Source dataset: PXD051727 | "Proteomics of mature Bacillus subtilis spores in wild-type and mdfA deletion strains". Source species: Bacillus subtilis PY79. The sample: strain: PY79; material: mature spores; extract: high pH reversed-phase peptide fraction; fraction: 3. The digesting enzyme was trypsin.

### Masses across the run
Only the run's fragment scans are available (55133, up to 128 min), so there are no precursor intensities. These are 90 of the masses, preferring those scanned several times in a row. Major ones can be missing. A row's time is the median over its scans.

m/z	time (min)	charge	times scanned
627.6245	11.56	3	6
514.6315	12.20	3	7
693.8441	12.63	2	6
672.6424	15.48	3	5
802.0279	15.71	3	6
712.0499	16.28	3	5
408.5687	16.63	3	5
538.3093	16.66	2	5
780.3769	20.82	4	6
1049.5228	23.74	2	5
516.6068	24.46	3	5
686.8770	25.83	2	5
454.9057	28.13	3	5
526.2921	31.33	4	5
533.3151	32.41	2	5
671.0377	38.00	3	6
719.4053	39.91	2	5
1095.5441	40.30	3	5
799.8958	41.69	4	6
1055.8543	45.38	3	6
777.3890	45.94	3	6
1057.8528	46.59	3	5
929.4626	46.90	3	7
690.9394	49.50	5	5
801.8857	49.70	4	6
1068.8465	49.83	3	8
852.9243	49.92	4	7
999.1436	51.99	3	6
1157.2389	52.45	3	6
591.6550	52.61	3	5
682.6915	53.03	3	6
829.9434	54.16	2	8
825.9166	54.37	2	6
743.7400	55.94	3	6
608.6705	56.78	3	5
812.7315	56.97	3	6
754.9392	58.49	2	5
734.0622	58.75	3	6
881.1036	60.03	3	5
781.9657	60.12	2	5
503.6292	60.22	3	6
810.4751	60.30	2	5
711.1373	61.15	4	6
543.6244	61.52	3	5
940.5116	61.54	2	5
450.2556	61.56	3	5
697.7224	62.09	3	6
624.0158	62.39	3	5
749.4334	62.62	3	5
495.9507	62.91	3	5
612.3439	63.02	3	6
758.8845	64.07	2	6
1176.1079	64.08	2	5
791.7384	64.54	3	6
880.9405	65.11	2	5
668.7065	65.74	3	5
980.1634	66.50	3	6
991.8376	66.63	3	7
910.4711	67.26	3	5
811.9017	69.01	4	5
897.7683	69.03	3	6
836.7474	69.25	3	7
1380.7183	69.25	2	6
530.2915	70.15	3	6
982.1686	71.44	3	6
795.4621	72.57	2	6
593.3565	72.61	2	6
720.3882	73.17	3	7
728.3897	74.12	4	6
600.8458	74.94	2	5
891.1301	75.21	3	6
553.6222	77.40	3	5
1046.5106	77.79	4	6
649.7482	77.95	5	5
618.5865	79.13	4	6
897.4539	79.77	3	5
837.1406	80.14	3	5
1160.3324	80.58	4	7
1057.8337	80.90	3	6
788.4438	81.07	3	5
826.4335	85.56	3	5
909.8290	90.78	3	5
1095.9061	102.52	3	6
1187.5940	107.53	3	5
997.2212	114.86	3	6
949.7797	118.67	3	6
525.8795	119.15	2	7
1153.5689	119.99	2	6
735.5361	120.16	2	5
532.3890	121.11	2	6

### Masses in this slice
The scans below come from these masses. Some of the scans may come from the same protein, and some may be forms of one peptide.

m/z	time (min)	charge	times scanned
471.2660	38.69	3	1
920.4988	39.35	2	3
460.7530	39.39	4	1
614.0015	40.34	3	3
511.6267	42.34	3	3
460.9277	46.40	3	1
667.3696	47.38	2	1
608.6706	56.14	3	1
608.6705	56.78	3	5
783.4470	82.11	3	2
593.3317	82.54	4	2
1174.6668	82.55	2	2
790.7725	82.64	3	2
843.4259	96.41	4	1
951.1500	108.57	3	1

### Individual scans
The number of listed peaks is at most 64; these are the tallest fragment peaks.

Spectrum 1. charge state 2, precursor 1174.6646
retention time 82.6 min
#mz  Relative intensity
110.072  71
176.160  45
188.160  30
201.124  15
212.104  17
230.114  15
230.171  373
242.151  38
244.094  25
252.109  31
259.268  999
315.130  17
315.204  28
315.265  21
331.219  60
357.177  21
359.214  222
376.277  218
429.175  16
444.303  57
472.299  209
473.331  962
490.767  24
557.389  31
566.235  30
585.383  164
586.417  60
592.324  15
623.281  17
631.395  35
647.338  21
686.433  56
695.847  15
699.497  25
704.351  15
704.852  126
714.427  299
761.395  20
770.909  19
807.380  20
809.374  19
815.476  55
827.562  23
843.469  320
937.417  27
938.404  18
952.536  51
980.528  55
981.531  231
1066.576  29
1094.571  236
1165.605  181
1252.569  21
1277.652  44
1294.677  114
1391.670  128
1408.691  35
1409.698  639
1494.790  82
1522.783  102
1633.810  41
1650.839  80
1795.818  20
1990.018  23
Proposed peptide: [TMT6plex]-ELLEEHNAQDIQIIPK[TMT6plex], probability 99%
Protein: Pyruvate kinase (pyk, P80885)
Interpreted peaks: 110.072 H immonium; 230.171 cleaved tag; 242.151 int(IQ); 244.094 int(QD); 252.109 int(HN); 315.130 int(AQD); 331.219 a1; 357.177 int(QDI); 359.214 b1; 376.277 y1; 429.175 int(NAQD); 444.303 a2; 472.299 b2; 473.331 y2; 557.389 a3; 585.383 b3; 586.417 y3; 647.338 b9++; 686.433 a4; 695.847 b10-H2O++; 699.497 y4; 704.852 b10++; 714.427 b4; 761.395 b11++; 815.476 a5; 827.562 y5; 843.469 b5; 952.536 a6; 980.528 b6; 1066.576 a7; 1094.571 b7; 1165.605 b8; 1391.670 b10-NH3; 1408.691 b10

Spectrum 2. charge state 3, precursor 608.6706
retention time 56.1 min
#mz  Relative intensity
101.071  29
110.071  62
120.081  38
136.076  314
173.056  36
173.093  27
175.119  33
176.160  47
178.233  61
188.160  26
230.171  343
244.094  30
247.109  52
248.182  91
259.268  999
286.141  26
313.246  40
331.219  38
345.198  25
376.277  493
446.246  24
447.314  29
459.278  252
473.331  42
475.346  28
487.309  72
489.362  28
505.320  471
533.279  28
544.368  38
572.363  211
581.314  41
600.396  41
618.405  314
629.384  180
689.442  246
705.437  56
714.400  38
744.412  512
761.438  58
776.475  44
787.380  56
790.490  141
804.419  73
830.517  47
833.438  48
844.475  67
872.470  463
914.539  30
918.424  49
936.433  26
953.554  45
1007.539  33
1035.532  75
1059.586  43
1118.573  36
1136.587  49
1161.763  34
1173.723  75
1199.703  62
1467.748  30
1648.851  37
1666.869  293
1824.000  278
Proposed peptide: [TMT6plex]-STDRDMIASLEK[TMT6plex], probability 99%
Protein: Pyruvate kinase (pyk, P80885)
Interpreted peaks: 230.171 cleaved tag; 345.198 b4++; 376.277 y1; 487.309 y2-H2O; 505.320 y2; 533.279 b3; 600.396 y3-H2O; 618.405 y3; 705.437 y4; 776.475 y5; 787.380 b5-NH3; 918.424 b6-NH3; 1824.000 precursor
Apparently also in the isolation window: [TMT6plex]-TQLGDQYTALEK[TMT6plex] (3+, m/z 609.01): 459.278 b2; 572.363 b3; 629.384 b4; 689.442 y4; 744.412 b5; 790.490 y5; 872.470 b6; 953.554 y6; 1035.532 b7; 1136.587 b8

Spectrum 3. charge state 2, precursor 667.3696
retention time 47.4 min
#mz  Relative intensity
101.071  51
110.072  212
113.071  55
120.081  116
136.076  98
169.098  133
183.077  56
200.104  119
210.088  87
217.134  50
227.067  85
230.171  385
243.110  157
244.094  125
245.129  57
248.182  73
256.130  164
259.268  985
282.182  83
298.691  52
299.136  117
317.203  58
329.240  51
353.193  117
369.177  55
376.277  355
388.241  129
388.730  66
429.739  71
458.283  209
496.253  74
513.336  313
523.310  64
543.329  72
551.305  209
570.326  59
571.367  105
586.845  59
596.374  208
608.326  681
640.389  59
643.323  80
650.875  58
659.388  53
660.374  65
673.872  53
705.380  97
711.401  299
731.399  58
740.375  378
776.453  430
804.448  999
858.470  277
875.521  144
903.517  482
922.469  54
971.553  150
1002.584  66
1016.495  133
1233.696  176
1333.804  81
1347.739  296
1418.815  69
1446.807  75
Proposed peptide: [TMT6plex]-SAYGPVVVAQN, probability 99%
Protein: Pyruvate kinase (pyk, P80885)
Interpreted peaks: 101.071 Q immonium; 136.076 Y immonium; 230.171 cleaved tag; 243.110 y2-H2O; 244.094 y2-NH3; 317.203 b1; 388.241 b2; 523.310 a3; 551.305 b3; 608.326 b4; 705.380 b5; 776.453 a6; 804.448 b6; 875.521 a7; 903.517 b7; 1002.584 b8

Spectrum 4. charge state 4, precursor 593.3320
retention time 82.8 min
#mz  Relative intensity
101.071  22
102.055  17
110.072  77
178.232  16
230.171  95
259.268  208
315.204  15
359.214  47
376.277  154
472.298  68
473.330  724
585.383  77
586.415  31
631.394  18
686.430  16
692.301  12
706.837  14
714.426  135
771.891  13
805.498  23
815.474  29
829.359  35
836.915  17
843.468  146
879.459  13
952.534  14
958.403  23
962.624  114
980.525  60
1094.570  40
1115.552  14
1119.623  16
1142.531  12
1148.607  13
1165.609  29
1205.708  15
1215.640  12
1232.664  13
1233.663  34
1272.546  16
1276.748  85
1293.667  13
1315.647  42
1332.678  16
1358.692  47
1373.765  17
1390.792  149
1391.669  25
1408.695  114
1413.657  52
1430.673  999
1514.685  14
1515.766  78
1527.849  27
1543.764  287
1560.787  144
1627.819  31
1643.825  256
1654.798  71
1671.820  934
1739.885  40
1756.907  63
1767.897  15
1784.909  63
Relative to scan 1, this peptide measures about 21.98 Da heavier. The peaks in common include scan 1's b4, b5, b6, b7, b8, y1, y2 and y3. Shifted by that mass: that scan's b10 to 1430.673.
Proposed peptide: [TMT6plex]-ELLEEHNAQDIQIIPK[TMT6plex] and a sodium ion in place of a proton (+21.982 Da), position not fixed by the fragments, probability 90%
Protein: Pyruvate kinase (pyk, P80885)
Interpreted peaks: 101.071 Q immonium; 102.055 E immonium; 110.072 H immonium; 230.171 cleaved tag; 359.214 b1; 376.277 y1; 472.298 b2; 473.330 y2; 585.383 b3; 586.415 y3; 686.430 a4; 706.837 b10-H2O++; 714.426 b4; 815.474 a5; 843.468 b5; 952.534 a6; 980.525 b6; 1094.570 b7; 1165.609 b8; 1205.708 y8; 1276.748 y9; 1293.667 b9; 1373.765 y10-NH3; 1390.792 y10; 1413.657 b10-NH3; 1430.673 b10; 1515.766 a11; 1527.849 y11; 1543.764 b11; 1643.825 a12; 1654.798 b12-NH3; 1671.820 b12; 1756.907 a13; 1784.909 b13

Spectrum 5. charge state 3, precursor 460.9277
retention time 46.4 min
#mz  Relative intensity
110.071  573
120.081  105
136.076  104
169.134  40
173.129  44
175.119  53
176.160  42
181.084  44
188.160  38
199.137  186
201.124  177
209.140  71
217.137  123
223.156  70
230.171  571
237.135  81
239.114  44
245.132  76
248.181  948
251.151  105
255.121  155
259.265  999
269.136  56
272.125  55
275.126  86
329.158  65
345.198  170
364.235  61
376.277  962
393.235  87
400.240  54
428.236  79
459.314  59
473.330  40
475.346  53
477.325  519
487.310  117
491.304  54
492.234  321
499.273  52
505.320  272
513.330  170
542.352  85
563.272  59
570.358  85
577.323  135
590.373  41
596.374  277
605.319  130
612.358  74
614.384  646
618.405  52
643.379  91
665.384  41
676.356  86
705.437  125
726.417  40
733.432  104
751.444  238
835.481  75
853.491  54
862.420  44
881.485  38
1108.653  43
Against scan 2, this peptide measures about 443.23 Da lighter. The peaks in common include that scan's y1, y2, y3 and y4.
Proposed peptide: [TMT6plex]-DM[Oxidation]IASLEK[TMT6plex], probability 90%
Protein: Pyruvate kinase (pyk, P80885)
Interpreted peaks: 230.171 cleaved tag; 345.198 b1; 376.277 y1; 428.236 b2-CH4SO; 487.310 y2-H2O; 492.234 b2; 505.320 y2; 577.323 a3; 605.319 b3; 612.358 b4-CH4SO; 618.405 y3; 676.356 b4; 705.437 y4

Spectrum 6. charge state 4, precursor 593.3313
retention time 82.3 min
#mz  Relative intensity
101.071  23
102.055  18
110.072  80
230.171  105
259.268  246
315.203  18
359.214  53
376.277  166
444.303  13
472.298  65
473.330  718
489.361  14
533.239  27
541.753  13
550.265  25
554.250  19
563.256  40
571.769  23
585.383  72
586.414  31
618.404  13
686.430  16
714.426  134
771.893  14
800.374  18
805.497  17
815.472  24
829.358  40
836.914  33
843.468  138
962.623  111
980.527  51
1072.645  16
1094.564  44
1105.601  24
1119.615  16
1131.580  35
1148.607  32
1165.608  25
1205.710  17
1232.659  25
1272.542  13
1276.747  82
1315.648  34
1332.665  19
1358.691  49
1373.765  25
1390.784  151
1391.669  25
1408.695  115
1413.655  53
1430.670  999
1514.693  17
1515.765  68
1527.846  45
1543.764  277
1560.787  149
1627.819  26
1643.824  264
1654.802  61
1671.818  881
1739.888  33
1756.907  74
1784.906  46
The same precursor as scan 4. The peaks in common include scan 4's b13, y1, y2, y3, y8, y9, y10 and y11.
Proposed peptide: [TMT6plex]-ELLEEHNAQDIQIIPK[TMT6plex] plus a sodium ion in place of a proton (+21.982 Da), site not determined, probability 90%
Protein: Pyruvate kinase (pyk, P80885)
Interpreted peaks: 101.071 Q immonium; 102.055 E immonium; 110.072 H immonium; 230.171 cleaved tag; 359.214 b1; 376.277 y1; 444.303 a2; 472.298 b2; 473.330 y2; 585.383 b3; 586.414 y3; 686.430 a4; 714.426 b4; 815.472 a5; 843.468 b5; 980.527 b6; 1094.564 b7; 1165.608 b8; 1205.710 y8; 1276.747 y9; 1373.765 y10-NH3; 1390.784 y10; 1413.655 b10-NH3; 1430.670 b10; 1515.765 a11; 1527.846 y11; 1543.764 b11; 1643.824 a12; 1654.802 b12-NH3; 1671.818 b12; 1756.907 a13; 1784.906 b13

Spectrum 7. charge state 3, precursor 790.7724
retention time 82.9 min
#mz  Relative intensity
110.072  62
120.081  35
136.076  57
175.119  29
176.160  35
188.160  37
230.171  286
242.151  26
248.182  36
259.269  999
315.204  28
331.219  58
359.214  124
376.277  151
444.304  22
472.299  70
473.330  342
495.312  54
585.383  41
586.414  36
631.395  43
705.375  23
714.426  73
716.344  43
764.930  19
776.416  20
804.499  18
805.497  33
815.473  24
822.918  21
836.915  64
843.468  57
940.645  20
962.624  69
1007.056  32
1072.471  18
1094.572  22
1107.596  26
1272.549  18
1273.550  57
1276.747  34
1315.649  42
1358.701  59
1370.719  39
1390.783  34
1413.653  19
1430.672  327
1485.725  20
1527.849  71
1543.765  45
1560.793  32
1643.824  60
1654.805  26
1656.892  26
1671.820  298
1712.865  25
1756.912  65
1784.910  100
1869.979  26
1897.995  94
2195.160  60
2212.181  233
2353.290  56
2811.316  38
The same neutral mass as scan 6, in a different charge state. Recurring here: that scan's b12, b13, y1, y2, y3, y9, y10 and y11.
Proposed peptide: [TMT6plex]-ELLEEHNAQDIQIIPK[TMT6plex] plus a sodium ion in place of a proton (+21.982 Da), site not determined, probability 90%
Protein: Pyruvate kinase (pyk, P80885)
Interpreted peaks: 110.072 H immonium; 230.171 cleaved tag; 242.151 int(IQ); 331.219 a1; 359.214 b1; 376.277 y1; 444.304 a2; 472.299 b2; 473.330 y2; 585.383 b3; 586.414 y3; 714.426 b4; 815.473 a5; 843.468 b5; 940.645 y6; 1094.572 b7; 1276.747 y9; 1390.783 y10; 1413.653 b10-NH3; 1430.672 b10; 1527.849 y11; 1543.765 b11; 1643.824 a12; 1654.805 b12-NH3; 1656.892 y12; 1671.820 b12; 1756.912 a13; 1784.910 b13; 1897.995 b14

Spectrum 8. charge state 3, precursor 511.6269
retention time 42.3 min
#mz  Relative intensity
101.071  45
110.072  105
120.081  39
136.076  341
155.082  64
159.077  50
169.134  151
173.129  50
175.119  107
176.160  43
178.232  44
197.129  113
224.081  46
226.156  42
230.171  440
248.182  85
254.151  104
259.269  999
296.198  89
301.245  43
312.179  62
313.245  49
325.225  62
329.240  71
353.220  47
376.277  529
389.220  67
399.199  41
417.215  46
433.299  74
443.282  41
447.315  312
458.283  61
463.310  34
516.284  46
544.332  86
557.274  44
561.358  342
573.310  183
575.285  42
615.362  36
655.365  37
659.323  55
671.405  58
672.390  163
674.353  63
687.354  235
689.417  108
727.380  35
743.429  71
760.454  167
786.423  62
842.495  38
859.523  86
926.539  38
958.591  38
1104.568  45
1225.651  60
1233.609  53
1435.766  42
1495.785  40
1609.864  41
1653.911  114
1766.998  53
Proposed peptide: SAYGPVVVAQNAK[TMT6plex], probability 99%
Protein: Pyruvate kinase (pyk, P80885)
Interpreted peaks: 101.071 Q immonium; 136.076 Y immonium; 159.077 b2; 230.171 cleaved tag; 254.151 int(GPV); 296.198 int(PVV); 353.220 int(GPVV); 376.277 y1; 417.215 int(YGPV); 447.315 y2; 544.332 y3-NH3; 557.274 b6-H2O; 561.358 y3; 575.285 b6; 671.405 y4-H2O; 672.390 y4-NH3; 674.353 b7; 689.417 y4; 743.429 y5-NH3; 760.454 y5; 842.495 y6-NH3; 859.523 y6; 958.591 y7

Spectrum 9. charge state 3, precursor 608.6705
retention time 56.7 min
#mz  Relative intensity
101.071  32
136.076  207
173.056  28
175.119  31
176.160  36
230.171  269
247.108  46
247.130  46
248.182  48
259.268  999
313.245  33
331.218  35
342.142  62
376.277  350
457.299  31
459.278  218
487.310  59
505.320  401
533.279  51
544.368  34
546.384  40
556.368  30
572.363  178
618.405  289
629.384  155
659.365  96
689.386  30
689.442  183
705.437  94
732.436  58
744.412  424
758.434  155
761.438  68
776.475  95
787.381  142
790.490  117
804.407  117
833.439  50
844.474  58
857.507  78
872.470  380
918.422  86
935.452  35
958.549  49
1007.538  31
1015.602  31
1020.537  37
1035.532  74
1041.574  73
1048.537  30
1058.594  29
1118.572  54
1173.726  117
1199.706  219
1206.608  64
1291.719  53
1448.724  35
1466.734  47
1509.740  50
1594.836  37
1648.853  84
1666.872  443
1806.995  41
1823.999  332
The same precursor as scan 2. Shared peaks include that scan's b3, y1, y2, y3, y4 and y5.
Proposed peptide: [TMT6plex]-STDRDMIASLEK[TMT6plex], probability 99%
Protein: Pyruvate kinase (pyk, P80885)
Interpreted peaks: 230.171 cleaved tag; 376.277 y1; 487.310 y2-H2O; 505.320 y2; 533.279 b3; 618.405 y3; 689.386 b4; 705.437 y4; 776.475 y5; 787.381 b5-NH3; 804.407 b5; 918.422 b6-NH3; 935.452 b6; 1020.537 a7; 1048.537 b7; 1206.608 b9; 1291.719 y9; 1448.724 b11; 1823.999 precursor
Apparently also in the isolation window: [TMT6plex]-TQLGDQYTALEK[TMT6plex] (3+, m/z 609.01): 459.278 b2; 572.363 b3; 629.384 b4; 689.442 y4; 744.412 b5; 790.490 y5; 872.470 b6; 1035.532 b7

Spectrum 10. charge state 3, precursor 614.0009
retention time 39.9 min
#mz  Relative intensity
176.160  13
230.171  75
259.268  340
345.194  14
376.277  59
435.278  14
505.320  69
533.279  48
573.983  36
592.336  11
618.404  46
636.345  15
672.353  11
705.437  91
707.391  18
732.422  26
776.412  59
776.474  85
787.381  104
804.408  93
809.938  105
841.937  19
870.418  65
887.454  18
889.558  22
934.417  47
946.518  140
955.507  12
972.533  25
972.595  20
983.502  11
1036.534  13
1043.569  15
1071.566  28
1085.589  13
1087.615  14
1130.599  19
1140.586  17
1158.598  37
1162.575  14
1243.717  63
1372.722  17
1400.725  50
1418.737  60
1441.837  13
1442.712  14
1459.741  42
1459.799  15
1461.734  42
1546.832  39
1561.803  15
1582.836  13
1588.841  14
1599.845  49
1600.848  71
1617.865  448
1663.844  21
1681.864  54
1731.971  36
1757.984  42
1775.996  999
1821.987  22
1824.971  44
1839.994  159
Against scan 2, this peptide measures about 15.99 Da heavier. Shared peaks include that scan's b3, b4++, y1, y2, y3, y4 and y5.
Proposed peptide: [TMT6plex]-STDRDM[Oxidation]IASLEK[TMT6plex], probability 99%
Protein: Pyruvate kinase (pyk, P80885)
Interpreted peaks: 230.171 cleaved tag; 345.194 b4++; 376.277 y1; 505.320 y2; 533.279 b3; 618.404 y3; 672.353 b4-NH3; 705.437 y4; 776.412 a5; 776.474 y5; 787.381 b5-NH3; 804.408 b5; 889.558 y6; 934.417 b6-NH3; 972.595 y7-CH4SO; 1071.566 b8-CH4SO; 1158.598 b9-CH4SO; 1243.717 y9-CH4SO; 1400.725 b11-CH4SO; 1459.799 y11-CH4SO; 1839.994 precursor

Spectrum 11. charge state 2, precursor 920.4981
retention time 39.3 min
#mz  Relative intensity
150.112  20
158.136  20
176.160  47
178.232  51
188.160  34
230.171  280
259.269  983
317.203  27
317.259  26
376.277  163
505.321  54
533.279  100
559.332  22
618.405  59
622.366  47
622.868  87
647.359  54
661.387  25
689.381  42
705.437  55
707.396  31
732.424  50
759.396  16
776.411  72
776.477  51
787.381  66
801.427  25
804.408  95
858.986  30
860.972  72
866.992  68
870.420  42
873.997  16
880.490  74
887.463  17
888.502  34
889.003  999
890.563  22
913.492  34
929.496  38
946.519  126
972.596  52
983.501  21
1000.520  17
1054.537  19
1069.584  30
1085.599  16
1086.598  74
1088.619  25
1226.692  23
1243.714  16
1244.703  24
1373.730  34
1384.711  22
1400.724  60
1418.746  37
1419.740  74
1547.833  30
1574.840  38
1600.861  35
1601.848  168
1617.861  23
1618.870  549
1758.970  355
Same neutral mass as scan 10, in a different charge state. The peaks in common include scan 10's b3, b5, y1, y2, y3, y4 and y5.
Proposed peptide: [TMT6plex]-STDRDM[Oxidation]IASLEK[TMT6plex], probability 90%
Protein: Pyruvate kinase (pyk, P80885)
Interpreted peaks: 230.171 cleaved tag; 317.203 b1; 376.277 y1; 505.321 y2; 533.279 b3; 618.405 y3; 661.387 a4; 689.381 b4; 705.437 y4; 776.411 a5; 776.477 y5; 787.381 b5-NH3; 804.408 b5; 888.502 precursor-CH4SO++; 972.596 y7-CH4SO; 1400.724 b11-CH4SO

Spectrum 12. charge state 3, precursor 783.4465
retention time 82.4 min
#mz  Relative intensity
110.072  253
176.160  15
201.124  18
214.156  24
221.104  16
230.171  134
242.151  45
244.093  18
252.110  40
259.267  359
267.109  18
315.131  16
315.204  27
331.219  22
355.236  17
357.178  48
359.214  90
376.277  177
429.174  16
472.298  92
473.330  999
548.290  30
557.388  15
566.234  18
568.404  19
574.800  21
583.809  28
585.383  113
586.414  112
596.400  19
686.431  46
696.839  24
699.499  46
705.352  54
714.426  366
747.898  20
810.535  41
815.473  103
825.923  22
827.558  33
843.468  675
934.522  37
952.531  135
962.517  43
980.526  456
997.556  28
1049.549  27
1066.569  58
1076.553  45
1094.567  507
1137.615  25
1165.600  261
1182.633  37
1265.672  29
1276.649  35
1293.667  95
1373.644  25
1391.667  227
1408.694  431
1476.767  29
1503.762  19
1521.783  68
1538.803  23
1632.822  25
The same neutral mass as scan 1, in a different charge state and at about the same time. Shared peaks include scan 1's b7, b8, b10, y1, y2, y3, y4 and y5.
Proposed peptide: [TMT6plex]-ELLEEHNAQDIQIIPK[TMT6plex], probability 99%
Protein: Pyruvate kinase (pyk, P80885)
Interpreted peaks: 110.072 H immonium; 214.156 int(IQ-CO); 230.171 cleaved tag; 242.151 int(IQ); 244.093 int(QD); 252.110 int(HN); 267.109 int(EH); 315.131 int(AQD); 331.219 a1; 355.236 int(IQI); 357.178 int(QDI); 359.214 b1; 376.277 y1; 429.174 int(NAQD); 472.298 b2; 473.330 y2; 557.388 a3; 568.404 y3-H2O; 574.800 b8-NH3++; 585.383 b3; 586.414 y3; 686.431 a4; 699.499 y4; 714.426 b4; 810.535 y5-NH3; 815.473 a5; 827.558 y5; 843.468 b5; 952.531 a6; 962.517 b6-H2O; 980.526 b6; 1066.569 a7; 1076.553 b7-H2O; 1094.567 b7; 1137.615 a8; 1165.600 b8; 1265.672 a9; 1276.649 b9-NH3; 1293.667 b9; 1391.667 b10-NH3; 1408.694 b10; 1503.762 b11-H2O; 1521.783 b11; 1632.822 b12-NH3

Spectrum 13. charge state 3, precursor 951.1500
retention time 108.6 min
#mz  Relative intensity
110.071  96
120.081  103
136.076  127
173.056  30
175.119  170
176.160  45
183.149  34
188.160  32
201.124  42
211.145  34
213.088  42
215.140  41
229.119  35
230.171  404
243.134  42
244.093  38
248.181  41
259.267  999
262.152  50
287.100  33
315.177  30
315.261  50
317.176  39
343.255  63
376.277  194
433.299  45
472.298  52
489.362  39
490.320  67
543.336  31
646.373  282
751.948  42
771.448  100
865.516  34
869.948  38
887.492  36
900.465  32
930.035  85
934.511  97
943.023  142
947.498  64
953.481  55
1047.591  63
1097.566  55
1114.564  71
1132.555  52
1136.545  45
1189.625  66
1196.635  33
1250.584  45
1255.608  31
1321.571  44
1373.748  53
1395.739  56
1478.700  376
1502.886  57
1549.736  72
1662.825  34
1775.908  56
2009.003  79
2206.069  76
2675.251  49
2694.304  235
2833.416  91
Proposed peptide: [TMT6plex]-IENQEGVDNIDAILEVSDGLMVAR plus a sodium ion in place of a proton (+21.982 Da), site not determined, probability 90%
Protein: Pyruvate kinase (pyk, P80885)
Interpreted peaks: 175.119 y1; 230.171 cleaved tag; 315.177 y6-NH3++; 315.261 a1; 343.255 b1; 472.298 b2; 646.373 y6; 900.465 b6; 947.498 y9; 1136.545 b8; 1189.625 y11; 1250.584 b9; 1373.748 y13; 1478.700 b11; 1549.736 b12; 1662.825 b13; 1775.908 b14; 2009.003 y19; 2206.069 b18

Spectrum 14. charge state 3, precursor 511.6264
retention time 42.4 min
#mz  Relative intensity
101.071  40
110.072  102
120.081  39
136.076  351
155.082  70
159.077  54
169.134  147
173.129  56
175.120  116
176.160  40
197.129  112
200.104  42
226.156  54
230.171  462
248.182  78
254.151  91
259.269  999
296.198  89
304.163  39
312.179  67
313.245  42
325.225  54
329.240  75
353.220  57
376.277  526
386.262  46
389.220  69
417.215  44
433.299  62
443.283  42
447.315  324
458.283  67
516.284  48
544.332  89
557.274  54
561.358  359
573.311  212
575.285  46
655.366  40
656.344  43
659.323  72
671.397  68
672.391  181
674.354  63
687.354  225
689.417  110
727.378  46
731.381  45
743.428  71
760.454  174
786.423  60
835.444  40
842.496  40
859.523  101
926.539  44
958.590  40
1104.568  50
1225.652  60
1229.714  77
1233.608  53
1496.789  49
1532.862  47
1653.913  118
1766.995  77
Same precursor as scan 8 and at about the same time. Recurring here: scan 8's b7, y1, y2, y3, y4, y5, y6 and y7.
Proposed peptide: SAYGPVVVAQNAK[TMT6plex], probability 99%
Protein: Pyruvate kinase (pyk, P80885)
Interpreted peaks: 101.071 Q immonium; 136.076 Y immonium; 159.077 b2; 230.171 cleaved tag; 254.151 int(GPV); 296.198 int(PVV); 353.220 int(GPVV); 376.277 y1; 417.215 int(YGPV); 447.315 y2; 544.332 y3-NH3; 557.274 b6-H2O; 561.358 y3; 575.285 b6; 656.344 b7-H2O; 672.391 y4-NH3; 674.354 b7; 689.417 y4; 743.428 y5-NH3; 760.454 y5; 842.496 y6-NH3; 859.523 y6; 958.590 y7; 1532.862 precursor

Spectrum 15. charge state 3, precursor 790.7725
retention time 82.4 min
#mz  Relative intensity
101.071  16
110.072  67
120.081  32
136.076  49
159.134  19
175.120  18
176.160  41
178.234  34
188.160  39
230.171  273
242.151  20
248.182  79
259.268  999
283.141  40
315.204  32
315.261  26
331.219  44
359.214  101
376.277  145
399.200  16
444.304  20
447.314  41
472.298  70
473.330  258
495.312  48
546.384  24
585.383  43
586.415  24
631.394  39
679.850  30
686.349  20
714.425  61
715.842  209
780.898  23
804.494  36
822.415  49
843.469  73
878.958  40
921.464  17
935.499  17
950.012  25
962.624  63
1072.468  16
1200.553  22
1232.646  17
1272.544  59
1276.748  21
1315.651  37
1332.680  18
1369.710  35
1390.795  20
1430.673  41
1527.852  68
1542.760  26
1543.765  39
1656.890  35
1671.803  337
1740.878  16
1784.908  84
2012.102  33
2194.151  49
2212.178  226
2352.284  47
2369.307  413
The same precursor as scan 7. Shared peaks include that scan's b13, y1, y2, y3, y9, y10, y11 and y12.
Proposed peptide: [TMT6plex]-ELLEEHNAQDIQIIPK[TMT6plex] with a sodium ion in place of a proton (+21.982 Da); the site is not settled, probability 90%
Protein: Pyruvate kinase (pyk, P80885)
Interpreted peaks: 101.071 Q immonium; 110.072 H immonium; 230.171 cleaved tag; 331.219 a1; 359.214 b1; 376.277 y1; 444.304 a2; 472.298 b2; 473.330 y2; 585.383 b3; 586.415 y3; 714.425 b4; 715.842 b10++; 843.469 b5; 950.012 y14++; 1276.748 y9; 1390.795 y10; 1430.673 b10; 1527.852 y11; 1543.765 b11; 1656.890 y12; 1784.908 b13; 2012.102 y15

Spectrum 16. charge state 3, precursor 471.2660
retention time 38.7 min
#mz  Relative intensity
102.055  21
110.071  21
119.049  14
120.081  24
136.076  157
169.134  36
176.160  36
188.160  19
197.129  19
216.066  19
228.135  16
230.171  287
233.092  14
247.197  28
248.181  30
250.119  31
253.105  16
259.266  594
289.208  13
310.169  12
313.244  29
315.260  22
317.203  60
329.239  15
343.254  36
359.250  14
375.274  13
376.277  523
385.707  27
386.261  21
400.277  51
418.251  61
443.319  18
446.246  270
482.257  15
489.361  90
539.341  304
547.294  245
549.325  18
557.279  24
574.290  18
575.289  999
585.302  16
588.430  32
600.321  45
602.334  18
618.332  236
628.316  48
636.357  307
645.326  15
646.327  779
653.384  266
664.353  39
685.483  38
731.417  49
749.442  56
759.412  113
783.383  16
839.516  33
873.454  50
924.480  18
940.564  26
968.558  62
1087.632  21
Proposed peptide: [TMT6plex]-SEEALNYK[TMT6plex], probability 99%
Protein: Pyruvate kinase (pyk, P80885)
Interpreted peaks: 102.055 E immonium; 136.076 Y immonium; 228.135 int(LN); 230.171 cleaved tag; 289.208 a1; 317.203 b1; 359.250 y1-NH3; 376.277 y1; 418.251 a2; 446.246 b2; 539.341 y2; 547.294 a3; 557.279 b3-H2O; 575.289 b3; 618.332 a4; 628.316 b4-H2O; 636.357 y3-NH3; 646.327 b4; 653.384 y3; 731.417 a5; 749.442 y4-NH3; 759.412 b5; 873.454 b6

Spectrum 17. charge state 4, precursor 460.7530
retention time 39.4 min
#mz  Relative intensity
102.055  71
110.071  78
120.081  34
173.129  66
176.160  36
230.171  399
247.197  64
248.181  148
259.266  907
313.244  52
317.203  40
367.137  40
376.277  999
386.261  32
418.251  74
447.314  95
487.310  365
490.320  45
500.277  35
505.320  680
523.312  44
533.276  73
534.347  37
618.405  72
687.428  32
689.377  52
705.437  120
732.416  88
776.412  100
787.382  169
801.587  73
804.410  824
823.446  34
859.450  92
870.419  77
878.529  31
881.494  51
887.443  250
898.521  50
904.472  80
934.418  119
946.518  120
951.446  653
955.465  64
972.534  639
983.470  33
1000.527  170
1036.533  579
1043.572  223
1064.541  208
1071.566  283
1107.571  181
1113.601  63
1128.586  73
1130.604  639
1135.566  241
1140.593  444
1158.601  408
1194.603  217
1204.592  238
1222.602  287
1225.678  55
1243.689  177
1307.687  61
Same neutral mass as scan 11, at another charge and at about the same time. Recurring here: that scan's b1, b3, b4, b5, y1, y2, y3 and y4.
Proposed peptide: [TMT6plex]-STDRDM[Oxidation]IASLEK[TMT6plex], probability 99%
Protein: Pyruvate kinase (pyk, P80885)
Interpreted peaks: 102.055 E immonium; 230.171 cleaved tag; 317.203 b1; 376.277 y1; 418.251 b2; 487.310 y2-H2O; 505.320 y2; 533.276 b3; 618.405 y3; 687.428 y4-H2O; 689.377 b4; 705.437 y4; 776.412 a5; 787.382 b5-NH3; 804.410 b5; 887.443 b6-CH4SO; 934.418 b6-NH3; 951.446 b6; 1000.527 b7-CH4SO; 1071.566 b8-CH4SO; 1107.571 a8; 1135.566 b8; 1158.601 b9-CH4SO; 1194.603 a9; 1204.592 b9-H2O; 1222.602 b9

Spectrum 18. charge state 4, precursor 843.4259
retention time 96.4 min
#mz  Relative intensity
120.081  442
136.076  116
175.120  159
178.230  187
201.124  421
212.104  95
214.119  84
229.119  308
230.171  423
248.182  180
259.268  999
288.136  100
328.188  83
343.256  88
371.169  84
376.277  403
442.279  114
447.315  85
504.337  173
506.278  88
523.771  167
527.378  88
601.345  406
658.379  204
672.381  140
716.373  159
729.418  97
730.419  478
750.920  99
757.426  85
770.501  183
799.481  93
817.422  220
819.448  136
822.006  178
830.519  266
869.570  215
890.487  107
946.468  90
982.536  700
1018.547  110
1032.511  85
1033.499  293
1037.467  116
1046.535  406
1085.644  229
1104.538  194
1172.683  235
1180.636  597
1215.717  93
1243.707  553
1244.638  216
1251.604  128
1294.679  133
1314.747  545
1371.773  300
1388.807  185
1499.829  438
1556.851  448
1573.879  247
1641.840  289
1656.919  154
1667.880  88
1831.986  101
Proposed peptide: [TMT6plex]-K[TMT6plex]QNQQSAAGQGQFGTEFASETDAQQVR picked at isotope +1, probability 90%
Protein: Small, acid-soluble spore protein gamma-type (sspE, P07784) (or a close relative)
Interpreted peaks: 120.081 F immonium; 175.120 y1; 230.171 cleaved tag; 371.169 int(QNQ); 601.345 y5; 716.373 y6; 817.422 y7; 946.468 y8; 1033.499 y9; 1085.644 b5; 1104.538 y10; 1172.683 b6; 1243.707 b7; 1251.604 y11; 1314.747 b8; 1371.773 b9; 1499.829 b10; 1556.851 b11; 1667.880 b12-NH3; 1831.986 b13
Apparently also in the isolation window: [TMT6plex]-ELEAFAQFGSDLDQATQAK[TMT6plex] (3+, m/z 843.11): 376.277 y1; 447.315 y2; 672.381 b4; 819.448 b5; 890.487 b6; 1018.547 b7

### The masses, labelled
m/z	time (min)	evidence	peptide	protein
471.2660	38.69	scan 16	[TMT6plex]-SEEALNYK[TMT6plex]	pyk
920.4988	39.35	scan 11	[TMT6plex]-STDRDM[Oxidation]IASLEK[TMT6plex]	pyk
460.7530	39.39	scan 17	[TMT6plex]-STDRDM[Oxidation]IASLEK[TMT6plex]	pyk
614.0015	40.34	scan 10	[TMT6plex]-STDRDM[Oxidation]IASLEK[TMT6plex]	pyk
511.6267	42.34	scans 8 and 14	SAYGPVVVAQNAK[TMT6plex]	pyk
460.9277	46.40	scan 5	[TMT6plex]-DM[Oxidation]IASLEK[TMT6plex]	pyk
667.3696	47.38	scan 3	[TMT6plex]-SAYGPVVVAQN	pyk
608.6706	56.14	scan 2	[TMT6plex]-STDRDMIASLEK[TMT6plex]	pyk
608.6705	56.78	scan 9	[TMT6plex]-STDRDMIASLEK[TMT6plex]	pyk
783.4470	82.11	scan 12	[TMT6plex]-ELLEEHNAQDIQIIPK[TMT6plex]	pyk
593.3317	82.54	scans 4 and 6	[TMT6plex]-ELLEEHNAQDIQIIPK[TMT6plex] + a sodium ion in place of a proton (+21.982 Da) (site open)	pyk
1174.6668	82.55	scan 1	[TMT6plex]-ELLEEHNAQDIQIIPK[TMT6plex]	pyk
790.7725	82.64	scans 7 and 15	[TMT6plex]-ELLEEHNAQDIQIIPK[TMT6plex] with a sodium ion in place of a proton (+21.982 Da); the site is not settled	pyk
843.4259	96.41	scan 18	[TMT6plex]-K[TMT6plex]QNQQSAAGQGQFGTEFASETDAQQVR picked at isotope +1	sspE (or a close relative)
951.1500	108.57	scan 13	[TMT6plex]-IENQEGVDNIDAILEVSDGLMVAR and a sodium ion in place of a proton (+21.982 Da), position not fixed by the fragments	pyk

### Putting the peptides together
- Scans 1, 2, 3, 4, 5, 6, 7, 8, 9, 10, 11, 12, 13, 14, 15, 16 and 17: 7 peptides of Pyruvate kinase (pyk, P80885). These scans cover residues 205-244, 335-342, 486-498 and 514-525 of its 585 residues.